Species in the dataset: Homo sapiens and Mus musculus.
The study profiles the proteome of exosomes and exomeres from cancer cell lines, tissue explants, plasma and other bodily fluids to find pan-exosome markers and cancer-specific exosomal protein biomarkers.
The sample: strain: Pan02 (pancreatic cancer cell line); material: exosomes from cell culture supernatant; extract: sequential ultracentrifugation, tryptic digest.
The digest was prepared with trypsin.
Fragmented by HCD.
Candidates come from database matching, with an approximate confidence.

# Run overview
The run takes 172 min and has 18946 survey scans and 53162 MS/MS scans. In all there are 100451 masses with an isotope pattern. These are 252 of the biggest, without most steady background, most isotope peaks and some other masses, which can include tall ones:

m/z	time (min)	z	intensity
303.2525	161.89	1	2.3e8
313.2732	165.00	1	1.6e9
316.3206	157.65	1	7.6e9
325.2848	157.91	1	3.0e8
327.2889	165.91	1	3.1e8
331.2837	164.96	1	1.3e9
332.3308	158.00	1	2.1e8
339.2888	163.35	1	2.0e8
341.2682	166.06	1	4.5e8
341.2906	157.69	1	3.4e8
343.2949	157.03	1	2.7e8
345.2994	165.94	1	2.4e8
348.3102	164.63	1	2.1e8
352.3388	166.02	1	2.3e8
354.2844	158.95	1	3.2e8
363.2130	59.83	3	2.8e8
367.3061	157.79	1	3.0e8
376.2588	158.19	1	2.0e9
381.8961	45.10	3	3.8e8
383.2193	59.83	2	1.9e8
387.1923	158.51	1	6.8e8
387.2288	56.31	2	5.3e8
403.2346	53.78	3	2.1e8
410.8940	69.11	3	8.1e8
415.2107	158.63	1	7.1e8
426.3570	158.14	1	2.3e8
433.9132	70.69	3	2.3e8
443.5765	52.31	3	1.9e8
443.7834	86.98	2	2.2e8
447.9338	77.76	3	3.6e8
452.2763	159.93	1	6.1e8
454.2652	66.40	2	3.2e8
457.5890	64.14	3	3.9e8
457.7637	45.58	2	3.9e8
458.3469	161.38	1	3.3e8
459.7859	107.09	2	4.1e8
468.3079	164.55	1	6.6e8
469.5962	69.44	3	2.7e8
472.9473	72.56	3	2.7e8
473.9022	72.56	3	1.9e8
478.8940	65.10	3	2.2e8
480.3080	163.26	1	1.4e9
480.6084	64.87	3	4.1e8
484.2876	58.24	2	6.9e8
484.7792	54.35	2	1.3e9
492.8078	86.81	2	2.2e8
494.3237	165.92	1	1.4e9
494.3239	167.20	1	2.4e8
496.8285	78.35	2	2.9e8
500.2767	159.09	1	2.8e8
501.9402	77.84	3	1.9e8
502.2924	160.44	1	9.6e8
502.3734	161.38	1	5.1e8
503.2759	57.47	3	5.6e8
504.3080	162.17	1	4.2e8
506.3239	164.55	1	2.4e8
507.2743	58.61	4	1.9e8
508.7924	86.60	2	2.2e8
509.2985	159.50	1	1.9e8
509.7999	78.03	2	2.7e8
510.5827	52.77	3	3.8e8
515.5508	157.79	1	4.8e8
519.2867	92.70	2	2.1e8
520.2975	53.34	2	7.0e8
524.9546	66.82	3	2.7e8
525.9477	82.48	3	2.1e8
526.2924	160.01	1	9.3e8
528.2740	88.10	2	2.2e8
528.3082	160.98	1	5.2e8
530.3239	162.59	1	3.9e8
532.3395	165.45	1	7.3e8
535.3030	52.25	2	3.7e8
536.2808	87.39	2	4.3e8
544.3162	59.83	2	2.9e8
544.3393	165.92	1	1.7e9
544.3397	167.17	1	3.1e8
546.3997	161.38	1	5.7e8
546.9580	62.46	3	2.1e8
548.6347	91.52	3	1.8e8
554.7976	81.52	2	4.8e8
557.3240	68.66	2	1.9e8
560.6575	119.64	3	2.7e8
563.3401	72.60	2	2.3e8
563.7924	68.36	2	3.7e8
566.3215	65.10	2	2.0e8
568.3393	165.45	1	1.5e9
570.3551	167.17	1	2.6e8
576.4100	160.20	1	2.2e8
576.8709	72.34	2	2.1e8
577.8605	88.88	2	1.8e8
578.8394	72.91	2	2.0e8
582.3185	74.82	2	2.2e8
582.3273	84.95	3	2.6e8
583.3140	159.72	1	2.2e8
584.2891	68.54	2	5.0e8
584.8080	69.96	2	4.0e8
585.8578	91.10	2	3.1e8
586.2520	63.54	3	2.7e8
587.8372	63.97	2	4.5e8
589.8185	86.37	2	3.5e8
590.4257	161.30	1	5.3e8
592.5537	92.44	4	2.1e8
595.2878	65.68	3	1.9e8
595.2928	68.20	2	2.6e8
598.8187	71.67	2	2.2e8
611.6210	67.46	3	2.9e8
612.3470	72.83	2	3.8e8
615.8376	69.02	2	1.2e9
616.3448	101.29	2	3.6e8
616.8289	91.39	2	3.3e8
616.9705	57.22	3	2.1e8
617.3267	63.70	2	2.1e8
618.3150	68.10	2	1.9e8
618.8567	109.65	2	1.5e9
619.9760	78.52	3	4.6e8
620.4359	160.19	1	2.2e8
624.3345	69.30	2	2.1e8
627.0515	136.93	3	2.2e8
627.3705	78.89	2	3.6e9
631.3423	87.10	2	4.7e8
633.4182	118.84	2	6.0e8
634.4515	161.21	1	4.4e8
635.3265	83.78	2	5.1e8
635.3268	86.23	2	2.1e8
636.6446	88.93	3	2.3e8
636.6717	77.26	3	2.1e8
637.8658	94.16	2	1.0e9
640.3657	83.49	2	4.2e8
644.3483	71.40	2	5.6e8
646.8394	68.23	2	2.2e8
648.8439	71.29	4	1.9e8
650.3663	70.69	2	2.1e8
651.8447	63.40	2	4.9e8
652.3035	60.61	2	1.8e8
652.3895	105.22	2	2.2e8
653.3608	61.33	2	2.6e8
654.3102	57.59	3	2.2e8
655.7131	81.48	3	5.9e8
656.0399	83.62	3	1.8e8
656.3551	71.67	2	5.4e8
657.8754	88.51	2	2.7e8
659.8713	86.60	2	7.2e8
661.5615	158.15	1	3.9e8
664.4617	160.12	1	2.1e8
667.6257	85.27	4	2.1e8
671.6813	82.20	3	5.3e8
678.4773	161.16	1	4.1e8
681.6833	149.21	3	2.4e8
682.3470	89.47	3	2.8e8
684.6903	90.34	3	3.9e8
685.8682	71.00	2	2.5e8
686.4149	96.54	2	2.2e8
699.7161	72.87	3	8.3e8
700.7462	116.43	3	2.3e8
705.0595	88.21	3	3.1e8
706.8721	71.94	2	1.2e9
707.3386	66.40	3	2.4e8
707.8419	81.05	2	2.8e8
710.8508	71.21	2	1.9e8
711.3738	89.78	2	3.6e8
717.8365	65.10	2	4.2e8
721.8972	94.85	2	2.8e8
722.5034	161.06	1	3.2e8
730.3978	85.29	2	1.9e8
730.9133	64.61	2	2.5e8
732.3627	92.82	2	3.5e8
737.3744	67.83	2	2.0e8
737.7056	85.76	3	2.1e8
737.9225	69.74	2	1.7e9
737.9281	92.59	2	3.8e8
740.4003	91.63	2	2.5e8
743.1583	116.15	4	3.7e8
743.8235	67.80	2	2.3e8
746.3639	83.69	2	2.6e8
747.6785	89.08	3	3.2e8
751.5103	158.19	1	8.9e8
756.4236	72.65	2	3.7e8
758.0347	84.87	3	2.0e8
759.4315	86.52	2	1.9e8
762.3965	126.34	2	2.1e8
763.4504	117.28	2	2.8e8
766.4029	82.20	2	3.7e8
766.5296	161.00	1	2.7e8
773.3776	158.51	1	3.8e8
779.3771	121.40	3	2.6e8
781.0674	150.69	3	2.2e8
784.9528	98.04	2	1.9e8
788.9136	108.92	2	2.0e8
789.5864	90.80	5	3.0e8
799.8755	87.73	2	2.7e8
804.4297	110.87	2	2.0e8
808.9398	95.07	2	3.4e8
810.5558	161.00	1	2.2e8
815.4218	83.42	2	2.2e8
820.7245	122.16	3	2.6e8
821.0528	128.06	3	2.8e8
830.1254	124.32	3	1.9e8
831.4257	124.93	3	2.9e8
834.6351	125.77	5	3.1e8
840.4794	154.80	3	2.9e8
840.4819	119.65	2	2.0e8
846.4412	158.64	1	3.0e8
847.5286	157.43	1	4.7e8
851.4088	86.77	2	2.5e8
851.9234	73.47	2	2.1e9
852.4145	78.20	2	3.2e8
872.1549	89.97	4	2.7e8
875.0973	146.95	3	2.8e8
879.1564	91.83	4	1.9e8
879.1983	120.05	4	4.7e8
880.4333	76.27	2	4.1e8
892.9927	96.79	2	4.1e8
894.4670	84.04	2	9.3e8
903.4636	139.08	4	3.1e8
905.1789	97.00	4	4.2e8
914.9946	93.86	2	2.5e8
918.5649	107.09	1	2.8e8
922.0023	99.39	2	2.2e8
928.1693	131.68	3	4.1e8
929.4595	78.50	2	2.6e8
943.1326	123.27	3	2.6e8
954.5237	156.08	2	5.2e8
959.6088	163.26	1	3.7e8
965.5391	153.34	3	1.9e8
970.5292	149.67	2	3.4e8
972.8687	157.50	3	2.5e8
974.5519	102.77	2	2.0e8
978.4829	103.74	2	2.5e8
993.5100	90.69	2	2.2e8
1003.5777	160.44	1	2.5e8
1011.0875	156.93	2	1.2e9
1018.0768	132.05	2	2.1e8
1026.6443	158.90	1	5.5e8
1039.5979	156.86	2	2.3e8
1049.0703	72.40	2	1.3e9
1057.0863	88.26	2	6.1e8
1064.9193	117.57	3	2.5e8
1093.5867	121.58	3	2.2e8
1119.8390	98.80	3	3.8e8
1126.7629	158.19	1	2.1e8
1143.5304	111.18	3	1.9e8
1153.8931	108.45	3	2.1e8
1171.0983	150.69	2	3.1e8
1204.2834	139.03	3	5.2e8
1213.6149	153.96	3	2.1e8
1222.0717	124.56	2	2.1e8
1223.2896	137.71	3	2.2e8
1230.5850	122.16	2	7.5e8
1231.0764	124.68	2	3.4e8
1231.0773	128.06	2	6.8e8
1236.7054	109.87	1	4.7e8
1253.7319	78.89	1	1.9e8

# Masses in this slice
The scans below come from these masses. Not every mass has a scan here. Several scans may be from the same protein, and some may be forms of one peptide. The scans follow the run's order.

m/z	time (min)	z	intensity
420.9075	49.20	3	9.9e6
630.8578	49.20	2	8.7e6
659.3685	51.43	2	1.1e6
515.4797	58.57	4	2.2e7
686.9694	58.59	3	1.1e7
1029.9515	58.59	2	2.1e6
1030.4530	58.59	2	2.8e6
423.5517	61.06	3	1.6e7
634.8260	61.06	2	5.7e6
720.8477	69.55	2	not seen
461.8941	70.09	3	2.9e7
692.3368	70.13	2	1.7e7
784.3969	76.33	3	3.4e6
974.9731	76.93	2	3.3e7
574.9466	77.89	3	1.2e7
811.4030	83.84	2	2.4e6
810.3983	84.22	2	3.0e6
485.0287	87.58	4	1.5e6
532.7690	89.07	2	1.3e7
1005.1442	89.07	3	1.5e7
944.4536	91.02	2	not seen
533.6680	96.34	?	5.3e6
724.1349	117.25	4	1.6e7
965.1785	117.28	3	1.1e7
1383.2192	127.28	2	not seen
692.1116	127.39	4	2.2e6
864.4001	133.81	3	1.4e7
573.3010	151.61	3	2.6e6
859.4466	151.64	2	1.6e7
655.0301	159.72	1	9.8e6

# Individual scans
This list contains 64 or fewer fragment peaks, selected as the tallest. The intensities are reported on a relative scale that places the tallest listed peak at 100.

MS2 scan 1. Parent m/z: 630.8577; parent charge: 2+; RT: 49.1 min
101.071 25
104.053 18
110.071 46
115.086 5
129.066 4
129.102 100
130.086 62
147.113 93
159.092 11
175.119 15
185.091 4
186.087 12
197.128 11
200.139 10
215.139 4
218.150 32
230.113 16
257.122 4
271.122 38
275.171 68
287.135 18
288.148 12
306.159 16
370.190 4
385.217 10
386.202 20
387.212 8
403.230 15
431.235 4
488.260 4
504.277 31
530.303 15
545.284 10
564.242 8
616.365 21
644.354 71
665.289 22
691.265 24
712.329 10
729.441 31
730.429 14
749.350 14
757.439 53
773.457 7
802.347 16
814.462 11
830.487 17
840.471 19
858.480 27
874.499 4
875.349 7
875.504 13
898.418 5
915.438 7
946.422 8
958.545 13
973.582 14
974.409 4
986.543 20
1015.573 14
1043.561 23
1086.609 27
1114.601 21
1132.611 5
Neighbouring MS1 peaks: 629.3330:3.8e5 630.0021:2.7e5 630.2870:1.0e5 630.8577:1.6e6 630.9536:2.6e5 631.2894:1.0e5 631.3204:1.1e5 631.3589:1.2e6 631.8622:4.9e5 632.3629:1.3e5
Possible peptides: {"MRVTGVITQGAK": 0.99}
Peak identities:
m/z 129.10: y(1)-H2O
m/z 147.11: y(1)
m/z 644.35: b(6)
m/z 275.17: y(3)
m/z 130.09: y(1)-NH3
m/z 757.44: b(7)
m/z 271.12: b(2)-NH3
m/z 218.15: y(2)
m/z 504.28: y(5)
m/z 729.44: a(7)
m/z 858.48: b(8)
m/z 1086.61: a(11)
m/z 101.07: imm Q
m/z 1043.56: b(10)
m/z 1114.60: b(11)
m/z 986.54: b(9)
m/z 386.20: y(4)-NH3
m/z 840.47: b(8)-H2O
m/z 104.05: imm M
m/z 287.14: int(TQG)
m/z 830.49: a(8)
m/z 230.11: int(TQ)
m/z 403.23: y(4)
m/z 1015.57: a(10)
m/z 958.55: a(9)
m/z 186.09: int(QG)
m/z 288.15: b(2)
m/z 197.13: int(IT-H2O)
m/z 385.22: y(4)-H2O
m/z 545.28: b(5)
m/z 200.14: y(2)-H2O
m/z 387.21: b(3)
m/z 773.46: y(8)
m/z 488.26: b(4)
m/z 370.19: b(3)-NH3
m/z 129.07: int(GA)
m/z 257.12: int(QGA)
m/z 215.14: int(IT)
m/z 874.50: y(9)

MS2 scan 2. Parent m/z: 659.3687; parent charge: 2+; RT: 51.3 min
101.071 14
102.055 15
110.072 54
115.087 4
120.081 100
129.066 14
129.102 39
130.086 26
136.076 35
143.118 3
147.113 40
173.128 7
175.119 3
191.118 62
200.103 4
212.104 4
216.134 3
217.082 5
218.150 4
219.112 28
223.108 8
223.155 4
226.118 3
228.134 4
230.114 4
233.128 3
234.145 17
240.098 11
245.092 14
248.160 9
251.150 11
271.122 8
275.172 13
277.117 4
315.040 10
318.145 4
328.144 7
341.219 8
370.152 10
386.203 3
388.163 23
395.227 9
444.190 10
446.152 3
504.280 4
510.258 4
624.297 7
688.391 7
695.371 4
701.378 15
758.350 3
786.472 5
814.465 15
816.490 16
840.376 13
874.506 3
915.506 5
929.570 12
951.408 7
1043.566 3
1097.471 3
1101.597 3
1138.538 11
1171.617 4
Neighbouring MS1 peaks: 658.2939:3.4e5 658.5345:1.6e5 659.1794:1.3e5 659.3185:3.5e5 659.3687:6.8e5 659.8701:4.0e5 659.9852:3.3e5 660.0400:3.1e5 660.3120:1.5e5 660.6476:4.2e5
Possible peptides: {"M(cam)RVTGVITQGAK": 0.40, "(cam)-MRVTGVITQGAK": 0.30}
Positional isomers that this scan does not fully resolve.
Peak identities (top candidate):
m/z 147.11: y(1)
m/z 129.10: y(1)-H2O
m/z 130.09: y(1)-NH3
m/z 814.47: b(7)
m/z 701.38: b(6)
m/z 101.07: imm Q
m/z 275.17: y(3)
m/z 328.14: b(2)-NH3
m/z 915.51: b(8)
m/z 218.15: y(2)
m/z 504.28: y(5)
m/z 1171.62: b(11)
m/z 874.51: y(9)
m/z 386.20: y(4)-NH3
m/z 1043.57: b(9)

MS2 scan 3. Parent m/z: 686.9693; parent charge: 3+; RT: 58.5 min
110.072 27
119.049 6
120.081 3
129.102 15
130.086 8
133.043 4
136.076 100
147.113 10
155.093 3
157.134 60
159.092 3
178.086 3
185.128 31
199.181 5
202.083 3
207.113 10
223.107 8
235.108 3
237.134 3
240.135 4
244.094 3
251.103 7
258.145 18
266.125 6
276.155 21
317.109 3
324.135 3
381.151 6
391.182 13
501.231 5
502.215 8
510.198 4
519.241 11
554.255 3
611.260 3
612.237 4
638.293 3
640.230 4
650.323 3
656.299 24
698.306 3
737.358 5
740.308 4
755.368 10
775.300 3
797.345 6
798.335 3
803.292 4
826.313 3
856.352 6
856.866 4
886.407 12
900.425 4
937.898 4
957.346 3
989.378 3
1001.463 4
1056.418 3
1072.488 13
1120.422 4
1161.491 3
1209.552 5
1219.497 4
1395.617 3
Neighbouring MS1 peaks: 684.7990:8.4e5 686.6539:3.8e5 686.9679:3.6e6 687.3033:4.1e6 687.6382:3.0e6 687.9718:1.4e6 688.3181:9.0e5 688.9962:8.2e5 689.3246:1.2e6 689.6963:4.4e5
Possible peptides: {"LAYSNDGEHWMVHQDEK": 0.99}
Peak identities:
m/z 136.08: imm Y
m/z 157.13: a(2)
m/z 185.13: b(2)
m/z 110.07: imm H
m/z 656.30: y(5)
m/z 276.16: y(2)
m/z 258.15: y(2)-H2O
m/z 129.10: y(1)-H2O
m/z 391.18: y(3)
m/z 1072.49: y(8)
m/z 886.41: y(7)
m/z 519.24: y(4)
m/z 207.11: int(AY-CO)
m/z 755.37: y(6)
m/z 147.11: y(1)
m/z 223.11: int(YS-CO)
m/z 502.22: y(4)-NH3
m/z 130.09: y(1)-NH3
m/z 251.10: int(YS)
m/z 856.35: y(14)++
m/z 381.15: int(HQD)
m/z 266.13: int(HQ)
m/z 501.23: y(4)-H2O
m/z 737.36: y(6)-H2O
m/z 1209.55: y(9)
m/z 510.20: int(HQDE)
m/z 937.90: y(15)++
m/z 202.08: int(SN)
m/z 317.11: int(SND)
m/z 554.26: int(HWMV)
m/z 638.29: y(5)-H2O
m/z 698.31: y(11)++
m/z 235.11: int(AY)
m/z 159.09: imm W
m/z 244.09: int(QD)
m/z 237.13: int(VH)
m/z 1395.62: y(11)

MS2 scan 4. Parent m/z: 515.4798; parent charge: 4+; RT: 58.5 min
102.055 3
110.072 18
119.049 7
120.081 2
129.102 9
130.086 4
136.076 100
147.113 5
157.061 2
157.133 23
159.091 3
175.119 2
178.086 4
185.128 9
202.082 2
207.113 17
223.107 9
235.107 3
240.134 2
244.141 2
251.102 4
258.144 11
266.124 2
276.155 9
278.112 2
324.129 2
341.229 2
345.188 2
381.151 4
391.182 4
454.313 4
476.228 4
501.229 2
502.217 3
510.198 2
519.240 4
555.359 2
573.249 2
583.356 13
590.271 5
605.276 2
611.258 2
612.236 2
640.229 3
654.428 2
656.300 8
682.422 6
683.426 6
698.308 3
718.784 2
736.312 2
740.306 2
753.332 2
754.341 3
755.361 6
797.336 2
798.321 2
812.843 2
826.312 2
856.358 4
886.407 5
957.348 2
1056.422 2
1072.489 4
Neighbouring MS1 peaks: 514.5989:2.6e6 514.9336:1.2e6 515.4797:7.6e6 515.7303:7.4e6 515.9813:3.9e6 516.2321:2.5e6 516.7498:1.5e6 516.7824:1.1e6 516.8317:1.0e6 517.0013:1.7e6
Same neutral mass as scan 3, at another charge and at about the same time. Shared peaks include that scan's y(3), y(4), y(5), y(6), y(7), y(8), y(11)++ and y(14)++.
Possible peptides: {"LAYSNDGEHWMVHQDEK": 0.99}
Peak identities:
m/z 136.08: imm Y
m/z 157.13: a(2)
m/z 110.07: imm H
m/z 207.11: int(AY-CO)
m/z 258.14: y(2)-H2O
m/z 276.16: y(2)
m/z 185.13: b(2)
m/z 129.10: y(1)-H2O
m/z 223.11: int(YS-CO)
m/z 656.30: y(5)
m/z 755.36: y(6)
m/z 147.11: y(1)
m/z 886.41: y(7)
m/z 1072.49: y(8)
m/z 856.36: y(14)++
m/z 519.24: y(4)
m/z 130.09: y(1)-NH3
m/z 391.18: y(3)
m/z 381.15: int(HQD)
m/z 251.10: int(YS)
m/z 502.22: y(4)-NH3
m/z 102.06: imm E
m/z 235.11: int(AY)
m/z 159.09: imm W
m/z 698.31: y(11)++
m/z 266.12: int(HQ)
m/z 501.23: y(4)-H2O
m/z 324.13: int(GEH)
m/z 202.08: int(SN)
m/z 605.28: y(9)++
m/z 812.84: y(13)++

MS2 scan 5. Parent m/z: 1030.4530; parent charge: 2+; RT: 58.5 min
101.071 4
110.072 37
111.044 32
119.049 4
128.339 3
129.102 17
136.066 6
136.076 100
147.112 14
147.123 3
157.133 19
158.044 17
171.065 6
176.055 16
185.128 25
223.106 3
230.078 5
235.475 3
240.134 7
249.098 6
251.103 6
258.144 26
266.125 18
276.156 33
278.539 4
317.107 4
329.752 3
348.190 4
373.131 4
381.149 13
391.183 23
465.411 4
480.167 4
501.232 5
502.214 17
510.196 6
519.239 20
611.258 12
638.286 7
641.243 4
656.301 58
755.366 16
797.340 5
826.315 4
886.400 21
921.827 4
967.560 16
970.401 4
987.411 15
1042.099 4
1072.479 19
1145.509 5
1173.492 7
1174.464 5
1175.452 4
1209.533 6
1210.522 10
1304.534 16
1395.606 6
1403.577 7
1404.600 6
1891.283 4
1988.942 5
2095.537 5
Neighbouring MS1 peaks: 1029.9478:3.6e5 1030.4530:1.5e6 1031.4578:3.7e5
Possible peptides: {"LAYSNDGEHWMVHQDEK as its M+1 isotope": 0.99}
Peak identities:
m/z 136.08: imm Y
m/z 656.30: y(5)
m/z 110.07: imm H
m/z 276.16: y(2)
m/z 258.14: y(2)-H2O
m/z 185.13: b(2)
m/z 391.18: y(3)
m/z 886.40: y(7)
m/z 519.24: y(4)
m/z 1072.48: y(8)
m/z 157.13: a(2)
m/z 266.13: int(HQ)
m/z 502.21: y(4)-NH3
m/z 129.10: y(1)-H2O
m/z 755.37: y(6)
m/z 1304.53: b(11)
m/z 987.41: b(9)
m/z 147.11: y(1)
m/z 381.15: int(HQD)
m/z 638.29: y(5)-H2O
m/z 1173.49: b(10)
m/z 1209.53: y(9)
m/z 510.20: int(HQDE)
m/z 251.10: int(YS)
m/z 1395.61: y(11)
m/z 501.23: y(4)-H2O
m/z 230.08: int(ND)
m/z 348.19: b(3)
m/z 373.13: int(QDE)
m/z 101.07: imm Q
m/z 317.11: int(SND)
m/z 223.11: int(YS-CO)

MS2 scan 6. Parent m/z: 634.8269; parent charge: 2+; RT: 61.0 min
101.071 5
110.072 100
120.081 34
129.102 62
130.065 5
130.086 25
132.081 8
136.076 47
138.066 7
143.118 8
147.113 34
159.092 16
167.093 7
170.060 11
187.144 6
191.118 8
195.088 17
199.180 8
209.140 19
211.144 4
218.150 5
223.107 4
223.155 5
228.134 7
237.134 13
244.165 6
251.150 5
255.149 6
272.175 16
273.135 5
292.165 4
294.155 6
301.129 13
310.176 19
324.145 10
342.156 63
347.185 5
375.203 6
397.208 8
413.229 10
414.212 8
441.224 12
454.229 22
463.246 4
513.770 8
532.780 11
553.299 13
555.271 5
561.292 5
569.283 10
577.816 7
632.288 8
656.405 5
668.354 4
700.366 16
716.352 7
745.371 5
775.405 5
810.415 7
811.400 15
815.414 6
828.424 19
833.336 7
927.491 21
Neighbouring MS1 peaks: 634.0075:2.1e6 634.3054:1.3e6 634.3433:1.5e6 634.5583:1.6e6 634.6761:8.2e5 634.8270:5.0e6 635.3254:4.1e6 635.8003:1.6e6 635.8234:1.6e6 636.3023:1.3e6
Possible peptides: {"FGHVQFVGSYK": 0.99}
Peak identities:
m/z 110.07: imm H
m/z 342.16: b(3)
m/z 129.10: y(1)-H2O
m/z 136.08: imm Y
m/z 147.11: y(1)
m/z 120.08: imm F
m/z 130.09: y(1)-NH3
m/z 454.23: y(4)
m/z 927.49: y(8)
m/z 209.14: int(HV-CO)
m/z 828.42: y(7)
m/z 310.18: y(2)
m/z 195.09: int(GH)
m/z 700.37: y(6)
m/z 811.40: y(7)-NH3
m/z 237.13: int(HV)
m/z 553.30: y(5)
m/z 441.22: b(4)
m/z 532.78: y(9)++
m/z 324.15: b(3)-H2O
m/z 413.23: a(4)
m/z 569.28: b(5)
m/z 397.21: y(3)
m/z 228.13: int(VQ)
m/z 167.09: int(GH-CO)
m/z 716.35: b(6)
m/z 810.42: y(7)-H2O
m/z 294.16: int(GHV)
m/z 815.41: b(7)
m/z 375.20: int(VQF)
m/z 101.07: imm Q
m/z 561.29: y(10)++
m/z 292.17: y(2)-H2O

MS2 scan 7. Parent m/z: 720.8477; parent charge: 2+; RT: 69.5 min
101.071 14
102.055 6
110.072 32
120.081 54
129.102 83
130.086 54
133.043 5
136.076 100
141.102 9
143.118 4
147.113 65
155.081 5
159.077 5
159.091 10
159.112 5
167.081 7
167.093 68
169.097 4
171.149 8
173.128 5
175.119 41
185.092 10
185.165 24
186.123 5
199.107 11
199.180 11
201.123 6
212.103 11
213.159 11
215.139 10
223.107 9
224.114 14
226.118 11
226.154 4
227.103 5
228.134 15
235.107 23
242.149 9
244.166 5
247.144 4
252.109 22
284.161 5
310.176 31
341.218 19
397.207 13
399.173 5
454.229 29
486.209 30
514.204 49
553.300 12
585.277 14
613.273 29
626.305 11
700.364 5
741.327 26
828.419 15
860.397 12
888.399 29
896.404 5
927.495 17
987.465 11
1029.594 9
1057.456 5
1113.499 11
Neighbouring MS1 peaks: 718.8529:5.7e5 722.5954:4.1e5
Possible peptides: {"DFGH(cam)VQFVGSYK": 0.40, "(cam)-DFGHVQFVGSYK": 0.20, "D(cam)FGHVQFVGSYK": 0.10}
Positional isomers that this scan does not fully resolve.
Peak identities (top candidate):
m/z 136.08: imm Y
m/z 129.10: y(1)-H2O
m/z 147.11: y(1)
m/z 120.08: imm F
m/z 130.09: y(1)-NH3
m/z 514.20: b(4)
m/z 110.07: imm H
m/z 310.18: y(2)
m/z 486.21: a(4)
m/z 613.27: b(5)
m/z 888.40: b(7)
m/z 454.23: y(4)
m/z 741.33: b(6)
m/z 235.11: a(2)
m/z 252.11: int(GH(cam))
m/z 927.50: y(8)
m/z 228.13: int(VQ)
m/z 828.42: y(7)
m/z 224.11: int(GH(cam)-CO)
m/z 101.07: imm Q
m/z 585.28: a(5)
m/z 397.21: y(3)
m/z 553.30: y(5)
m/z 987.47: b(8)
m/z 1113.50: b(10)-H2O
m/z 700.36: y(6)
m/z 247.14: int(FV)

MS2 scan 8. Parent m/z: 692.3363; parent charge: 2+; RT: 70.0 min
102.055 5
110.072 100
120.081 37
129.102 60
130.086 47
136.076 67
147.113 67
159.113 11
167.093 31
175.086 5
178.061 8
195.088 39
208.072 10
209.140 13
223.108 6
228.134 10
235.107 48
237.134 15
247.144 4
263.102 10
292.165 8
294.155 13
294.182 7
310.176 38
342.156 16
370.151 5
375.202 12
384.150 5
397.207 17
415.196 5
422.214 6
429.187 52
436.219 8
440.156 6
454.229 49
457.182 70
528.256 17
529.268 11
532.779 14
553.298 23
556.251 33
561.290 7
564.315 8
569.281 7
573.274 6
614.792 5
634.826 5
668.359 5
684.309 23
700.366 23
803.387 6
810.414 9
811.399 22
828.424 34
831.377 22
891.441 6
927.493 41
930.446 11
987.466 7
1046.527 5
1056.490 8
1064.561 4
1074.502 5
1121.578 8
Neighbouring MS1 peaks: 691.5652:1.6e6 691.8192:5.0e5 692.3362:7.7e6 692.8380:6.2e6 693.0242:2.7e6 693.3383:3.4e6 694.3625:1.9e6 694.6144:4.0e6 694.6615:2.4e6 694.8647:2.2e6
Against scan 6, the neutral mass is about 115.02 Da heavier. The peaks in common include scan 6's y(3), y(4), y(5), y(6), y(7), y(8), y(9)++ and y(10)++. Shifted by that mass: scan 6's b(3) to 457.18 (b(4) here), b(4) to 556.25 (b(5) here), b(5) to 684.31 (b(6) here), b(6) to 831.38 (b(7) here), b(7) to 930.45 (b(8) here).
Possible peptides: {"DFGHVQFVGSYK": 0.99}
Peak identities:
m/z 110.07: imm H
m/z 457.18: b(4)
m/z 136.08: imm Y
m/z 147.11: y(1)
m/z 129.10: y(1)-H2O
m/z 429.19: a(4)
m/z 454.23: y(4)
m/z 235.11: a(2)
m/z 130.09: y(1)-NH3
m/z 927.49: y(8)
m/z 195.09: int(GH)
m/z 310.18: y(2)
m/z 120.08: imm F
m/z 828.42: y(7)
m/z 556.25: b(5)
m/z 167.09: int(GH-CO)
m/z 684.31: b(6)
m/z 553.30: y(5)
m/z 700.37: y(6)
m/z 811.40: y(7)-NH3
m/z 831.38: b(7)
m/z 397.21: y(3)
m/z 528.26: a(5)
m/z 342.16: int(FGH)
m/z 237.13: int(HV)
m/z 532.78: y(9)++
m/z 209.14: int(HV-CO)
m/z 294.16: int(GHV)
m/z 375.20: int(VQF)
m/z 930.45: b(8)
m/z 228.13: int(VQ)
m/z 263.10: b(2)
m/z 810.41: y(7)-H2O
m/z 1056.49: b(10)-H2O
m/z 436.22: y(4)-H2O
m/z 292.17: y(2)-H2O
m/z 1121.58: y(10)
m/z 561.29: y(10)++
m/z 987.47: b(9)
m/z 803.39: a(7)
m/z 422.21: int(GHVQ)
m/z 634.83: y(11)++
m/z 1074.50: b(10)
m/z 247.14: int(FV)

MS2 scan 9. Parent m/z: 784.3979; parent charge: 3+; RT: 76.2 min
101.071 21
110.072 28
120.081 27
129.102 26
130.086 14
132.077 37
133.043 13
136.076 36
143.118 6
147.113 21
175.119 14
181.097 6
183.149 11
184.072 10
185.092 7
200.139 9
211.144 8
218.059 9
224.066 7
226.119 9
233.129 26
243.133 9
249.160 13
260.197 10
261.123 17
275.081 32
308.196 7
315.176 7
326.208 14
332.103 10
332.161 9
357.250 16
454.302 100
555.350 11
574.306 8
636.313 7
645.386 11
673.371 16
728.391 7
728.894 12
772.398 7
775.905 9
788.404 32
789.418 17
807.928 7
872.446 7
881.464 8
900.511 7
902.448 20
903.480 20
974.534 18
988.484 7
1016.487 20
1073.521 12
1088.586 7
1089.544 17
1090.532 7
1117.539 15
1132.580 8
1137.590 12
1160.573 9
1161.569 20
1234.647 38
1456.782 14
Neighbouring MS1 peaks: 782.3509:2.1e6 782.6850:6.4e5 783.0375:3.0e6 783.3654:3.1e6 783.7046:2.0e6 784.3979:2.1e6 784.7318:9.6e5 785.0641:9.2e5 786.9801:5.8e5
Possible peptides: {"VFRGNVDNNTPYANSFTPPIK": 0.99}
Peak identities:
m/z 454.30: y(4)
m/z 1234.65: y(11)
m/z 136.08: imm Y
m/z 788.40: b(7)
m/z 120.08: imm F
m/z 129.10: y(1)-H2O
m/z 233.13: int(PY-CO)
m/z 147.11: y(1)
m/z 1016.49: b(9)
m/z 902.45: b(8)
m/z 974.53: y(9)
m/z 261.12: int(PY)
m/z 1089.54: a(10)
m/z 357.25: y(3)
m/z 673.37: b(6)
m/z 1117.54: b(10)
m/z 130.09: y(1)-NH3
m/z 1137.59: y(10)
m/z 645.39: a(6)
m/z 183.15: int(PI-CO)
m/z 555.35: y(5)
m/z 260.20: y(2)
m/z 332.16: int(PYA)
m/z 574.31: b(5)
m/z 211.14: int(PI)
m/z 308.20: int(PPI)

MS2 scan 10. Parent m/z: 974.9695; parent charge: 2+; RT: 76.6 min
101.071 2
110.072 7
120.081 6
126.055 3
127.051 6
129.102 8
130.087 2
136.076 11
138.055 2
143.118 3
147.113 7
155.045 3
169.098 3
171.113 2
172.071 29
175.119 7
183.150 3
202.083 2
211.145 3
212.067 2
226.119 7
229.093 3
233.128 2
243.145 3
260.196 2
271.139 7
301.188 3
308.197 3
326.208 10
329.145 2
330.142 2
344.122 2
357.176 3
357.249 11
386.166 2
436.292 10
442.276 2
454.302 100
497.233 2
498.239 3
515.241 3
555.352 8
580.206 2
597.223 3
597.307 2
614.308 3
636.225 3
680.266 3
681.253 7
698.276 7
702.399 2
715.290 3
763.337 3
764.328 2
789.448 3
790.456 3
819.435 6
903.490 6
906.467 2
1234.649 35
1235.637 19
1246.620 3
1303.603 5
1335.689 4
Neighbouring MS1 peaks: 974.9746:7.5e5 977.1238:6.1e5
Against scan 9, the neutral mass is about 402.25 Da lighter. The peaks in common include that scan's y(1), y(2), y(3), y(4), y(5) and y(11). Moved by the same mass: that scan's b(7) to 386.17 (b(4) here).
Possible peptides: {"GNVDNNTPYANSFTPPIK": 0.99}
Peak identities:
m/z 454.30: y(4)
m/z 1234.65: y(11)
m/z 172.07: b(2)
m/z 357.25: y(3)
m/z 136.08: imm Y
m/z 436.29: y(4)-H2O
m/z 555.35: y(5)
m/z 129.10: y(1)-H2O
m/z 271.14: b(3)
m/z 698.28: b(7)-NH3
m/z 147.11: y(1)
m/z 903.49: y(8)
m/z 120.08: imm F
m/z 1335.69: y(12)
m/z 308.20: int(PPI)
m/z 229.09: int(NN)
m/z 211.15: int(PI)
m/z 183.15: int(PI-CO)
m/z 790.46: y(7) M+1
m/z 789.45: y(7)
m/z 597.22: b(6)-NH3
m/z 155.05: b(2)-NH3
m/z 243.15: a(3)
m/z 130.09: y(1)-NH3
m/z 330.14: int(NNT)
m/z 329.15: int(NVD)
m/z 386.17: b(4)
m/z 260.20: y(2)
m/z 344.12: int(DNN)
m/z 202.08: int(NS)

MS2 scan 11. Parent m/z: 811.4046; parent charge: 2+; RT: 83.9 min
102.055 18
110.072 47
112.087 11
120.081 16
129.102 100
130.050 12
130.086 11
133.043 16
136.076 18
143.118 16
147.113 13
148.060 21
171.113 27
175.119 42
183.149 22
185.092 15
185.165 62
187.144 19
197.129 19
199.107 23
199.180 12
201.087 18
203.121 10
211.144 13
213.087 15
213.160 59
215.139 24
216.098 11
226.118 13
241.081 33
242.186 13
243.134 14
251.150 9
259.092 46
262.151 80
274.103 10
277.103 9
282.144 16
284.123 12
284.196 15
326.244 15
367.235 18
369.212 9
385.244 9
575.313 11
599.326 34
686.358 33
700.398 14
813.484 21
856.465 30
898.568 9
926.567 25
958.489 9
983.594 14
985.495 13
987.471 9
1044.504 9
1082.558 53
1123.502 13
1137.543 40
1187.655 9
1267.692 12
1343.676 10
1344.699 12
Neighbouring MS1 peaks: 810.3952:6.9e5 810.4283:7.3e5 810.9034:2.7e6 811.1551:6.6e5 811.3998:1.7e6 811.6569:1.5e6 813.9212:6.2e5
Possible peptides: {"ITLRSELLGC(cam)AEEE as its M+2 isotope": 0.99}
Peak identities:
m/z 259.09: y(2)-H2O
m/z 926.57: b(8)
m/z 215.14: b(2)
m/z 148.06: y(1)
m/z 813.48: b(7)
m/z 187.14: a(2)
m/z 197.13: b(2)-H2O
m/z 102.06: imm E
m/z 133.04: imm C(cam)
m/z 700.40: b(6)
m/z 983.59: b(9)
m/z 130.05: y(1)-H2O
m/z 112.09: imm R-NH3
m/z 277.10: y(2)
m/z 898.57: a(8)

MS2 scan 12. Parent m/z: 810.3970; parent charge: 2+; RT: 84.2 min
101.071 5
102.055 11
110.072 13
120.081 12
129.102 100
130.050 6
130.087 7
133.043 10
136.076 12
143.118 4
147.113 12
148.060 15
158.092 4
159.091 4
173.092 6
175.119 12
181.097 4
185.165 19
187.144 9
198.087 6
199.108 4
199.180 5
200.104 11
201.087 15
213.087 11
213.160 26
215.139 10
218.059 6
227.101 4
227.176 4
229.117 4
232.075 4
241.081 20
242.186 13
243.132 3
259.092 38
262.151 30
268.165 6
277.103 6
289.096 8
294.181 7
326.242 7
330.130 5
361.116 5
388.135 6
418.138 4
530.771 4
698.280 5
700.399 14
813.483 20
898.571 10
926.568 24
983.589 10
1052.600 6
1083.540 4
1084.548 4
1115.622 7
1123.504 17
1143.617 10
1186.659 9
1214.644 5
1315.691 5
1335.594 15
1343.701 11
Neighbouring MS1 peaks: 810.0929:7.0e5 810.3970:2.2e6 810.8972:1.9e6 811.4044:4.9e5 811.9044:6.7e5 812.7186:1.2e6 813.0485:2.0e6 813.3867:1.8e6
Possible peptides: {"ITLRSELLGC(cam)AEEE": 0.99}
Peak identities:
m/z 259.09: y(2)-H2O
m/z 926.57: b(8)
m/z 813.48: b(7)
m/z 148.06: y(1)
m/z 700.40: b(6)
m/z 1343.70: b(12)
m/z 102.06: imm E
m/z 1143.62: b(10)
m/z 898.57: a(8)
m/z 133.04: imm C(cam)
m/z 215.14: b(2)
m/z 983.59: b(9)
m/z 187.14: a(2)
m/z 289.10: int(GC(cam)A)
m/z 1115.62: a(10)
m/z 130.05: y(1)-H2O
m/z 388.14: y(3)-H2O
m/z 277.10: y(2)
m/z 330.13: int(AEE)
m/z 361.12: int(C(cam)AE)
m/z 418.14: int(GC(cam)AE)

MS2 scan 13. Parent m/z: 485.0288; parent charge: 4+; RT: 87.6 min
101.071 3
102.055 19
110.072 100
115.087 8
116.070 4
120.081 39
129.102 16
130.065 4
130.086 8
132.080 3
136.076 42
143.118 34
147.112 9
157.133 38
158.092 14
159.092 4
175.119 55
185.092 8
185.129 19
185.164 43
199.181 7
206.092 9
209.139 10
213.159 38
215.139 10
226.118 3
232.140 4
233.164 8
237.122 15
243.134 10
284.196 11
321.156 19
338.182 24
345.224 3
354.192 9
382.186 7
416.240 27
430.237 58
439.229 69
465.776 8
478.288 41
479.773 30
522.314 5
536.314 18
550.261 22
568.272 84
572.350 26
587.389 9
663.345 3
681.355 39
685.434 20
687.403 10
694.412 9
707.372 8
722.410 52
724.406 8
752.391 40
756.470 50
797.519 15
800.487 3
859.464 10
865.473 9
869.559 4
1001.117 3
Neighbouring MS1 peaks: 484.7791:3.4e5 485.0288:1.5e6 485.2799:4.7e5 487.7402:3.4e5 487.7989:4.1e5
Possible peptides: {"ARIHPFHVLIALETYR as its M+1 isotope": 0.99}
Peak identities:
m/z 110.07: imm H
m/z 568.27: y(4)
m/z 439.23: y(3)
m/z 430.24: b(7)++
m/z 175.12: y(1)
m/z 722.41: b(6)
m/z 185.16: int(VL-CO)
m/z 136.08: imm Y
m/z 478.29: b(4)
m/z 752.39: y(6)
m/z 681.36: y(5)
m/z 120.08: imm F
m/z 157.13: int(IA-CO)
m/z 213.16: int(VL)
m/z 479.77: b(8)++
m/z 338.18: y(2)
m/z 550.26: y(4)-H2O
m/z 185.13: int(IA)
m/z 321.16: y(2)-NH3
m/z 102.06: imm E
m/z 536.31: b(9)++
m/z 158.09: y(1)-NH3
m/z 243.13: int(LE)
m/z 859.46: b(7)
m/z 215.14: int(LE-CO)
m/z 694.41: a(6)
m/z 865.47: y(7)
m/z 382.19: int(HPF)
m/z 663.35: y(5)-H2O

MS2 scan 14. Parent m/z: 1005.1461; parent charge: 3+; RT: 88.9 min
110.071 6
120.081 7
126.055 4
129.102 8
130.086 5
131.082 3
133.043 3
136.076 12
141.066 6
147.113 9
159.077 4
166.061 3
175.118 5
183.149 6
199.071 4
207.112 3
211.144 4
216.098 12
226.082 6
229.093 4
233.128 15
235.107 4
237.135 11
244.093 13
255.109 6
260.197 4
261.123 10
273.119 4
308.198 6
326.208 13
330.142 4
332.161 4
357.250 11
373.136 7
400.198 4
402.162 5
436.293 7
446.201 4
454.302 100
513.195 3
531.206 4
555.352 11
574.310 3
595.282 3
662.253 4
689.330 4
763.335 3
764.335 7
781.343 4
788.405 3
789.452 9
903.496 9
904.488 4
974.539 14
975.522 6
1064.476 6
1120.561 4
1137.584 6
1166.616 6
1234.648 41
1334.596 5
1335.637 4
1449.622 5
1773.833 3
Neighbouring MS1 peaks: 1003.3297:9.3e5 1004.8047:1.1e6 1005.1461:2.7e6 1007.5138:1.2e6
Possible peptides: {"GTNEEMVFRGNVDNNTPYANSFTPPIK as its M+1 isotope": 0.95}
Peak identities:
m/z 454.30: y(4)
m/z 1234.65: y(11)
m/z 233.13: int(PY-CO)
m/z 974.54: y(9)
m/z 244.09: int(NE)
m/z 216.10: int(TN)
m/z 136.08: imm Y
m/z 357.25: y(3)
m/z 555.35: y(5)
m/z 261.12: int(PY)
m/z 903.50: y(8)
m/z 147.11: y(1)
m/z 789.45: y(7)
m/z 129.10: y(1)-H2O
m/z 436.29: y(4)-H2O
m/z 120.08: imm F
m/z 373.14: int(NEE)
m/z 308.20: int(PPI)
m/z 141.07: b(2)-H2O
m/z 226.08: int(NE-H2O)
m/z 1137.58: y(10)
m/z 1064.48: b(9)
m/z 183.15: int(PI-CO)
m/z 255.11: b(3)-H2O
m/z 130.09: y(1)-NH3
m/z 402.16: b(4)
m/z 273.12: b(3)
m/z 446.20: int(PYAN)
m/z 1120.56: y(10)-NH3
m/z 235.11: int(YA)
m/z 229.09: int(NN)
m/z 332.16: int(PYA)
m/z 159.08: b(2)
m/z 211.14: int(PI)
m/z 330.14: int(NNT)
m/z 531.21: b(5)
m/z 662.25: b(6)
m/z 260.20: y(2)
m/z 513.20: b(5)-H2O
m/z 207.11: int(YA-CO)
m/z 131.08: a(2)

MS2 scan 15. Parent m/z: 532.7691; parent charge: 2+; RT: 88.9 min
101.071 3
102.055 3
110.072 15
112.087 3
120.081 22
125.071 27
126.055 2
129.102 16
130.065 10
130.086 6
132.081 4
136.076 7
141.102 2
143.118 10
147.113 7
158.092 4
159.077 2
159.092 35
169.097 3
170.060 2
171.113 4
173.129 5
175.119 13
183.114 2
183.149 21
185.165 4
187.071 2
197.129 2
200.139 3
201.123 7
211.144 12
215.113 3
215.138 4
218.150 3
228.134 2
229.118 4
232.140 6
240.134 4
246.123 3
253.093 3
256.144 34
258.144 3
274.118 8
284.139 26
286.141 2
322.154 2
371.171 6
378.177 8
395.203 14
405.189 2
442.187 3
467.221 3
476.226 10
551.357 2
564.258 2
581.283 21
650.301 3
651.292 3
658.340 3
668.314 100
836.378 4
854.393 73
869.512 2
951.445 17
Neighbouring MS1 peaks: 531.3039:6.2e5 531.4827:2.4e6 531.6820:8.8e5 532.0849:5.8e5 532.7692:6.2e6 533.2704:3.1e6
Possible peptides: {"LPWSWYGR": 0.99}
Peak identities:
m/z 668.31: y(5)
m/z 854.39: y(6)
m/z 159.09: imm W
m/z 256.14: int(PW-CO)
m/z 284.14: int(PW)
m/z 183.15: a(2)
m/z 581.28: y(4)
m/z 951.45: y(7)
m/z 395.20: y(3)
m/z 175.12: y(1)
m/z 211.14: b(2)
m/z 476.23: y(7)++
m/z 274.12: int(WS)
m/z 378.18: y(3)-NH3
m/z 136.08: imm Y
m/z 232.14: y(2)
m/z 371.17: int(PWS)
m/z 836.38: y(6)-H2O
m/z 158.09: y(1)-NH3
m/z 650.30: y(5)-H2O
m/z 112.09: imm R-NH3
m/z 467.22: y(7)-H2O++
m/z 246.12: int(WS-CO)
m/z 215.11: y(2)-NH3
m/z 651.29: y(5)-NH3
m/z 564.26: y(4)-NH3

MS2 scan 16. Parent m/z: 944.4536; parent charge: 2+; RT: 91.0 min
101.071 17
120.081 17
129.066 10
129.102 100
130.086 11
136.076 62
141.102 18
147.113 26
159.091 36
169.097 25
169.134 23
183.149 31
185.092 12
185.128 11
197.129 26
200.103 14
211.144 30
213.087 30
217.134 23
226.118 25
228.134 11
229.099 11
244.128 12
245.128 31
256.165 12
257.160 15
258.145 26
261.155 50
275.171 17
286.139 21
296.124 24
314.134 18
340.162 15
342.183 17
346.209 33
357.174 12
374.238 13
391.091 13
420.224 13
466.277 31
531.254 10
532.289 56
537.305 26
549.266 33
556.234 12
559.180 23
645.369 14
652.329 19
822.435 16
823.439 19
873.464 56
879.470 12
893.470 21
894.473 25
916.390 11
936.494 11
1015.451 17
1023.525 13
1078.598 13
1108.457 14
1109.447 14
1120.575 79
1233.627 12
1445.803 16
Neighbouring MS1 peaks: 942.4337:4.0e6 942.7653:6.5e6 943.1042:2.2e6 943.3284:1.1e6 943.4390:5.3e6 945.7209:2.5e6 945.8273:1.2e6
Possible peptides: {"VPAGNTDC(cam)SLPMIWAQK": 0.99}
Peak identities:
m/z 129.10: y(1)-H2O
m/z 873.46: y(7)
m/z 532.29: y(4)
m/z 159.09: imm W
m/z 346.21: y(3)
m/z 258.15: y(2)-NH3
m/z 147.11: y(1)
m/z 197.13: b(2)
m/z 226.12: int(PAG)
m/z 169.13: a(2)
m/z 275.17: y(2)
m/z 101.07: imm Q
m/z 1015.45: b(10)
m/z 342.18: int(LPM)
m/z 340.16: int(PAGN)
m/z 257.16: y(2)-H2O
m/z 645.37: y(5)
m/z 556.23: int(PAGNTD)
m/z 130.09: y(1)-NH3

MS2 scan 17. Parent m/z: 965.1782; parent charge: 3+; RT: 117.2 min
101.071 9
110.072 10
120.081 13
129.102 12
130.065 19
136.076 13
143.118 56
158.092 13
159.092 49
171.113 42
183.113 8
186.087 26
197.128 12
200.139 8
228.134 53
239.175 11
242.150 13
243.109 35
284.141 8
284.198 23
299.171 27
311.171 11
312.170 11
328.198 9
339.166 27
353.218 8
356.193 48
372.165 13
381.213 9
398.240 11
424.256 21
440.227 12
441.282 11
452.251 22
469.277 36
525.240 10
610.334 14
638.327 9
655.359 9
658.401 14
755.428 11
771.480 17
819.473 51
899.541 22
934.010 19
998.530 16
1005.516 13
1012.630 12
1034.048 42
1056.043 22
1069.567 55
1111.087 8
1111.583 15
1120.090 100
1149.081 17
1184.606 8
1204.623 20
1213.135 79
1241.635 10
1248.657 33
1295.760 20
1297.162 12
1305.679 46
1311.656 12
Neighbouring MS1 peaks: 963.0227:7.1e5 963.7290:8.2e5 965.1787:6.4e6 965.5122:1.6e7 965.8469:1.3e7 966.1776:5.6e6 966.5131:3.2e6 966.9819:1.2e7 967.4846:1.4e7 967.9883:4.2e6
Possible peptides: {"GLINAWTAAENDRWPWIQINLQRK": 0.99}
Peak identities:
m/z 1120.09: y(18)++
m/z 1213.14: y(19)++
m/z 143.12: a(2)
m/z 1069.57: y(17)++
m/z 228.13: int(IN)
m/z 819.47: y(12)++
m/z 159.09: imm W
m/z 356.19: int(QIN)
m/z 1305.68: y(21)++
m/z 171.11: b(2)
m/z 1034.05: y(16)++
m/z 469.28: b(5)
m/z 1248.66: y(20)++
m/z 299.17: int(INA)
m/z 186.09: int(NA)
m/z 284.20: b(3)
m/z 452.25: b(5)-NH3
m/z 899.54: y(7)
m/z 1295.76: y(10)
m/z 1204.62: y(19)-NH3++
m/z 934.01: y(14)++
m/z 771.48: y(6)
m/z 998.53: y(15)++
m/z 1111.58: y(18)-NH3++
m/z 658.40: y(5)
m/z 242.15: int(IQ)
m/z 372.17: int(NAW)
m/z 158.09: int(NA-CO)
m/z 129.10: y(1)-H2O
m/z 1012.63: y(8)
m/z 1297.16: y(21)-NH3++
m/z 398.24: b(4)
m/z 441.28: a(5)
m/z 101.07: imm Q
m/z 638.33: b(6)-NH3
m/z 381.21: b(4)-NH3
m/z 655.36: b(6)
m/z 200.14: int(IN-CO)
m/z 284.14: int(WP)
m/z 1111.09: y(18)-H2O++

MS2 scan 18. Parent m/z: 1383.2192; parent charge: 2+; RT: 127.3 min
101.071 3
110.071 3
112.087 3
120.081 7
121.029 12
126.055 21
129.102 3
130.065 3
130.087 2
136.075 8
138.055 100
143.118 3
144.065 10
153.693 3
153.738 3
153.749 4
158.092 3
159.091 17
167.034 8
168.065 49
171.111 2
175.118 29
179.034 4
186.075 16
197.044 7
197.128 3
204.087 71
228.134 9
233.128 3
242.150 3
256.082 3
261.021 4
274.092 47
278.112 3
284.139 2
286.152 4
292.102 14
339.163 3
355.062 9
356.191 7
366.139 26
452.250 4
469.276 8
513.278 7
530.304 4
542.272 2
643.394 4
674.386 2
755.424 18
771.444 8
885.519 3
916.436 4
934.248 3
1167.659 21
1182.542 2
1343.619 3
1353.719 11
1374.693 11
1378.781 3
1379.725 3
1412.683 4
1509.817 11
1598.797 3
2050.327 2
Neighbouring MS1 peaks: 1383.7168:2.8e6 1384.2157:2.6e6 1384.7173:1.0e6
Compared with scan 17, the neutral mass is about 128.09 Da lighter. The peaks in common include that scan's b(2) and b(5). Shifted by that mass, divided by the ion's charge: that scan's y(5) to 530.30 (y(4) here), y(6) to 643.39 (y(5) here), y(7) to 771.44 (y(6) here), y(10) to 1167.66 (y(9) here), y(12)++ to 755.42 (y(11)++ here).
Possible peptides: {"GLINAWTAAENDRWPWIQINLQR": 0.90}
Peak identities:
m/z 175.12: y(1)
m/z 1167.66: y(9)
m/z 755.42: y(11)++
m/z 159.09: imm W
m/z 1509.82: y(11)
m/z 1353.72: y(10)
m/z 1374.69: p-NH3++
m/z 771.44: y(6)
m/z 469.28: b(5)
m/z 513.28: y(4)-NH3
m/z 356.19: int(QIN)
m/z 530.30: y(4)
m/z 452.25: b(5)-NH3
m/z 1412.68: b(13)
m/z 643.39: y(5)
m/z 286.15: y(2)-NH3
m/z 101.07: imm Q
m/z 112.09: imm R-NH3
m/z 143.12: a(2)
m/z 158.09: y(1)-NH3
m/z 171.11: b(2)

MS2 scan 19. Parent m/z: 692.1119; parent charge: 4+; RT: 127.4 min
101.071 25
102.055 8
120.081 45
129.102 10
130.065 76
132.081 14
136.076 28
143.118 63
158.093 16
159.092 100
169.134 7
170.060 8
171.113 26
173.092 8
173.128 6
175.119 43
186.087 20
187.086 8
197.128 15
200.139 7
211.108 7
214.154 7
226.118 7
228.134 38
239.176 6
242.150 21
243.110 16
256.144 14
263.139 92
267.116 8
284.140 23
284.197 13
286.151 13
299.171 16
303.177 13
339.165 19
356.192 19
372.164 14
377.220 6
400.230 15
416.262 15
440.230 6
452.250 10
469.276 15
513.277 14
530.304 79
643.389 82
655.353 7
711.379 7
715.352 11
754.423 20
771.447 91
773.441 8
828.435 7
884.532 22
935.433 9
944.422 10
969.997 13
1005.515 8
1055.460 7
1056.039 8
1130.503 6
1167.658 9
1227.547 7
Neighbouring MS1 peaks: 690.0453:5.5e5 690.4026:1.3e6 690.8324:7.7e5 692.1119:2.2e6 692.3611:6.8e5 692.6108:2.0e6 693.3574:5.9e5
The same neutral mass as scan 18, at another charge and at about the same time. The peaks in common include that scan's b(2), b(5), y(1), y(4), y(5), y(6) and y(9).
Possible peptides: {"GLINAWTAAENDRWPWIQINLQR": 0.99}
Peak identities:
m/z 159.09: imm W
m/z 771.45: y(6)
m/z 643.39: y(5)
m/z 530.30: y(4)
m/z 143.12: a(2)
m/z 175.12: y(1)
m/z 228.13: int(IN)
m/z 171.11: b(2)
m/z 101.07: imm Q
m/z 284.14: int(WP)
m/z 884.53: y(7)
m/z 242.15: int(IQ)
m/z 186.09: int(NA)
m/z 754.42: y(6)-NH3
m/z 356.19: int(QIN)
m/z 158.09: y(1)-NH3
m/z 299.17: int(INA)
m/z 416.26: y(3)
m/z 469.28: b(5)
m/z 256.14: int(WP-CO)
m/z 513.28: y(4)-NH3
m/z 372.16: int(NAW)
m/z 970.00: y(15)++
m/z 284.20: b(3)
m/z 303.18: y(2)
m/z 286.15: y(2)-NH3
m/z 452.25: b(5)-NH3
m/z 1167.66: y(9)
m/z 1056.04: y(17)++
m/z 102.06: imm E
m/z 173.09: int(TA)
m/z 1005.52: y(16)++
m/z 655.35: b(6)
m/z 200.14: int(IN-CO)
m/z 214.15: int(IQ-CO)

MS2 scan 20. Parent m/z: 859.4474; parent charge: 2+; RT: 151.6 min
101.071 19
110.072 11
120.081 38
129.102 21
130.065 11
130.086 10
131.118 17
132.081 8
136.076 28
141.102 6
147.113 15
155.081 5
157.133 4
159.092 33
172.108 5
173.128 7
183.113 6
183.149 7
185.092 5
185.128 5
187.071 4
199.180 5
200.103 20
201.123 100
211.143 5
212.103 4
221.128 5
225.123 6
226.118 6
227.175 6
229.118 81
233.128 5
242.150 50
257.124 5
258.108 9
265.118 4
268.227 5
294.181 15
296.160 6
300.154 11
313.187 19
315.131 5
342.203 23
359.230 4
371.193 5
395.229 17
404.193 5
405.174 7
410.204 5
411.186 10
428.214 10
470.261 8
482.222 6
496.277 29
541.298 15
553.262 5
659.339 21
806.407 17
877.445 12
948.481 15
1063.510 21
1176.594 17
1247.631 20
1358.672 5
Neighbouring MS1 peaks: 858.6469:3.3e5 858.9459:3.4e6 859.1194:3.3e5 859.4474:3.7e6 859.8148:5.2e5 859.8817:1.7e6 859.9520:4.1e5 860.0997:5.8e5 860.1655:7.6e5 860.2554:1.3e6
Possible peptides: {"DILQALDAAFYTTFK as its M+1 isotope": 0.99}
Peak identities:
m/z 201.12: a(2)
m/z 229.12: b(2)
m/z 242.15: int(LQ)
m/z 120.08: imm F
m/z 496.28: y(4)
m/z 136.08: imm Y
m/z 342.20: b(3)
m/z 659.34: y(5)
m/z 1063.51: y(9)
m/z 129.10: y(1)-H2O
m/z 1247.63: y(11)
m/z 200.10: int(QA)
m/z 101.07: imm Q
m/z 313.19: int(LQA)
m/z 1176.59: y(10)
m/z 806.41: y(6)
m/z 395.23: y(3)
m/z 948.48: y(8)
m/z 541.30: b(5)
m/z 294.18: y(2)
m/z 147.11: y(1)
m/z 877.45: y(7)
m/z 300.15: int(ALD)
m/z 428.21: int(QALD)
m/z 130.09: y(1)-NH3
m/z 258.11: int(DAA)
m/z 470.26: b(4)
m/z 405.17: int(DAAF)
m/z 227.18: int(IL)
m/z 185.13: int(AL)
m/z 371.19: int(ALDA)
m/z 172.11: int(QA-CO)
m/z 199.18: int(IL-CO)
m/z 1358.67: y(12)-NH3
m/z 187.07: int(DA)
m/z 157.13: int(AL-CO)
m/z 265.12: int(YT)

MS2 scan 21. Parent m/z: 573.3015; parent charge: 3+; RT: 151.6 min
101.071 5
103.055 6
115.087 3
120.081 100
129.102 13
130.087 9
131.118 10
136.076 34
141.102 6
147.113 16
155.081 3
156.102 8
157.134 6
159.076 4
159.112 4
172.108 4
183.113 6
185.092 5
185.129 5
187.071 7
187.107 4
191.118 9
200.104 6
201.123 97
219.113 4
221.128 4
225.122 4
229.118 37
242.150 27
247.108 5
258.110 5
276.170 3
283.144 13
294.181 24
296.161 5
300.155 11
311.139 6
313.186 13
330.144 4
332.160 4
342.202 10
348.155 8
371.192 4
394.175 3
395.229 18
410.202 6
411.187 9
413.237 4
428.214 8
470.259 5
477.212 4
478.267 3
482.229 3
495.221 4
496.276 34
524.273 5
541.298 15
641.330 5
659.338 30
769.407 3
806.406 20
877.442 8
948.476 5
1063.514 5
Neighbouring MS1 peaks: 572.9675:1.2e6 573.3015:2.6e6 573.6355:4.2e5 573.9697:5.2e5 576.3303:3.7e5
Possible peptides: {"DILQALDAAFYTTFK as its M+1 isotope": 0.99}
Peak identities:
m/z 120.08: imm F
m/z 201.12: a(2)
m/z 229.12: b(2)
m/z 496.28: y(4)
m/z 136.08: imm Y
m/z 659.34: y(5)
m/z 242.15: int(LQ)
m/z 294.18: y(2)
m/z 806.41: y(6)
m/z 395.23: y(3)
m/z 147.11: y(1)
m/z 541.30: b(5)
m/z 283.14: int(FY-CO)
m/z 129.10: y(1)-H2O
m/z 313.19: int(LQA)
m/z 300.16: int(ALD)
m/z 342.20: b(3)
m/z 130.09: y(1)-NH3
m/z 191.12: int(AF-CO)
m/z 428.21: int(QALD)
m/z 877.44: y(7)
m/z 187.07: int(DA)
m/z 157.13: int(AL-CO)
m/z 311.14: int(FY)
m/z 200.10: int(QA)
m/z 948.48: y(8)
m/z 1063.51: y(9)
m/z 258.11: int(DAA)
m/z 101.07: imm Q
m/z 185.13: int(AL)
m/z 641.33: y(5)-H2O
m/z 524.27: b(5)-NH3
m/z 470.26: b(4)
m/z 219.11: int(AF)
m/z 172.11: int(QA-CO)
m/z 159.08: int(DA-CO)
m/z 371.19: int(ALDA)
m/z 276.17: y(2)-H2O
m/z 478.27: y(4)-H2O
m/z 769.41: b(7)

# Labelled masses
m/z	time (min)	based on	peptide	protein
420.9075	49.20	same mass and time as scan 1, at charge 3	MRVTGVITQGAK	Edil3
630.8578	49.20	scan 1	MRVTGVITQGAK	Edil3
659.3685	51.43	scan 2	M(cam)RVTGVITQGAK (only a guess)	Edil3, if the peptide is right
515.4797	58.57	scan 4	LAYSNDGEHWMVHQDEK	Edil3
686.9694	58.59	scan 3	LAYSNDGEHWMVHQDEK	Edil3
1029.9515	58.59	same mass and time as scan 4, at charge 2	LAYSNDGEHWMVHQDEK	Edil3
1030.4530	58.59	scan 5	LAYSNDGEHWMVHQDEK as its M+1 isotope	Edil3
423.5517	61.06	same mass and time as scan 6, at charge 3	FGHVQFVGSYK	Edil3
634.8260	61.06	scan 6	FGHVQFVGSYK	Edil3
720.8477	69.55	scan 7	DFGH(cam)VQFVGSYK (only a guess)	Edil3, if the peptide is right
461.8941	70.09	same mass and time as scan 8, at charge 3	DFGHVQFVGSYK	Edil3
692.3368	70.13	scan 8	DFGHVQFVGSYK	Edil3
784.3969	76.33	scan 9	VFRGNVDNNTPYANSFTPPIK	Edil3
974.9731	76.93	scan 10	GNVDNNTPYANSFTPPIK	Edil3
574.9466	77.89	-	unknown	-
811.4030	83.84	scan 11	ITLRSELLGC(cam)AEEE as its M+2 isotope	Edil3
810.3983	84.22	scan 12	ITLRSELLGC(cam)AEEE	Edil3
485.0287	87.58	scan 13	ARIHPFHVLIALETYR as its M+1 isotope	RO60
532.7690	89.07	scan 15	LPWSWYGR	Edil3
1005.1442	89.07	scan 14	GTNEEMVFRGNVDNNTPYANSFTPPIK as its M+1 isotope	Edil3
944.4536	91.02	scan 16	VPAGNTDC(cam)SLPMIWAQK	RO60
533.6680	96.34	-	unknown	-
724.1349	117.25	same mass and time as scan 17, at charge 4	GLINAWTAAENDRWPWIQINLQRK	Edil3
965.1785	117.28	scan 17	GLINAWTAAENDRWPWIQINLQRK	Edil3
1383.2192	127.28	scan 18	GLINAWTAAENDRWPWIQINLQR	Edil3
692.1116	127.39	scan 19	GLINAWTAAENDRWPWIQINLQR	Edil3
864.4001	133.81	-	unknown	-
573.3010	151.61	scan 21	DILQALDAAFYTTFK as its M+1 isotope	RO60
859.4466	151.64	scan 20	DILQALDAAFYTTFK as its M+1 isotope	RO60
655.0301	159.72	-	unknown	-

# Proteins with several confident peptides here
- Scans 1, 3, 4, 5, 6, 8, 9, 10, 11, 12, 14, 15, 17, 18 and 19: 11 peptides of EGF-like repeat and discoidin I-like domain-containing protein 3 (Edil3, O35474). These scans cover residues 200-235, 264-290, 398-426 and 459-480 of its 480 residues. Scans 2 and 7 may belong here too.
- Scans 13, 16, 20 and 21: 3 peptides of RNA-binding protein Ro60 (RO60, O08848). These scans cover residues 317-332, 348-362 and 440-456 of its 538 residues.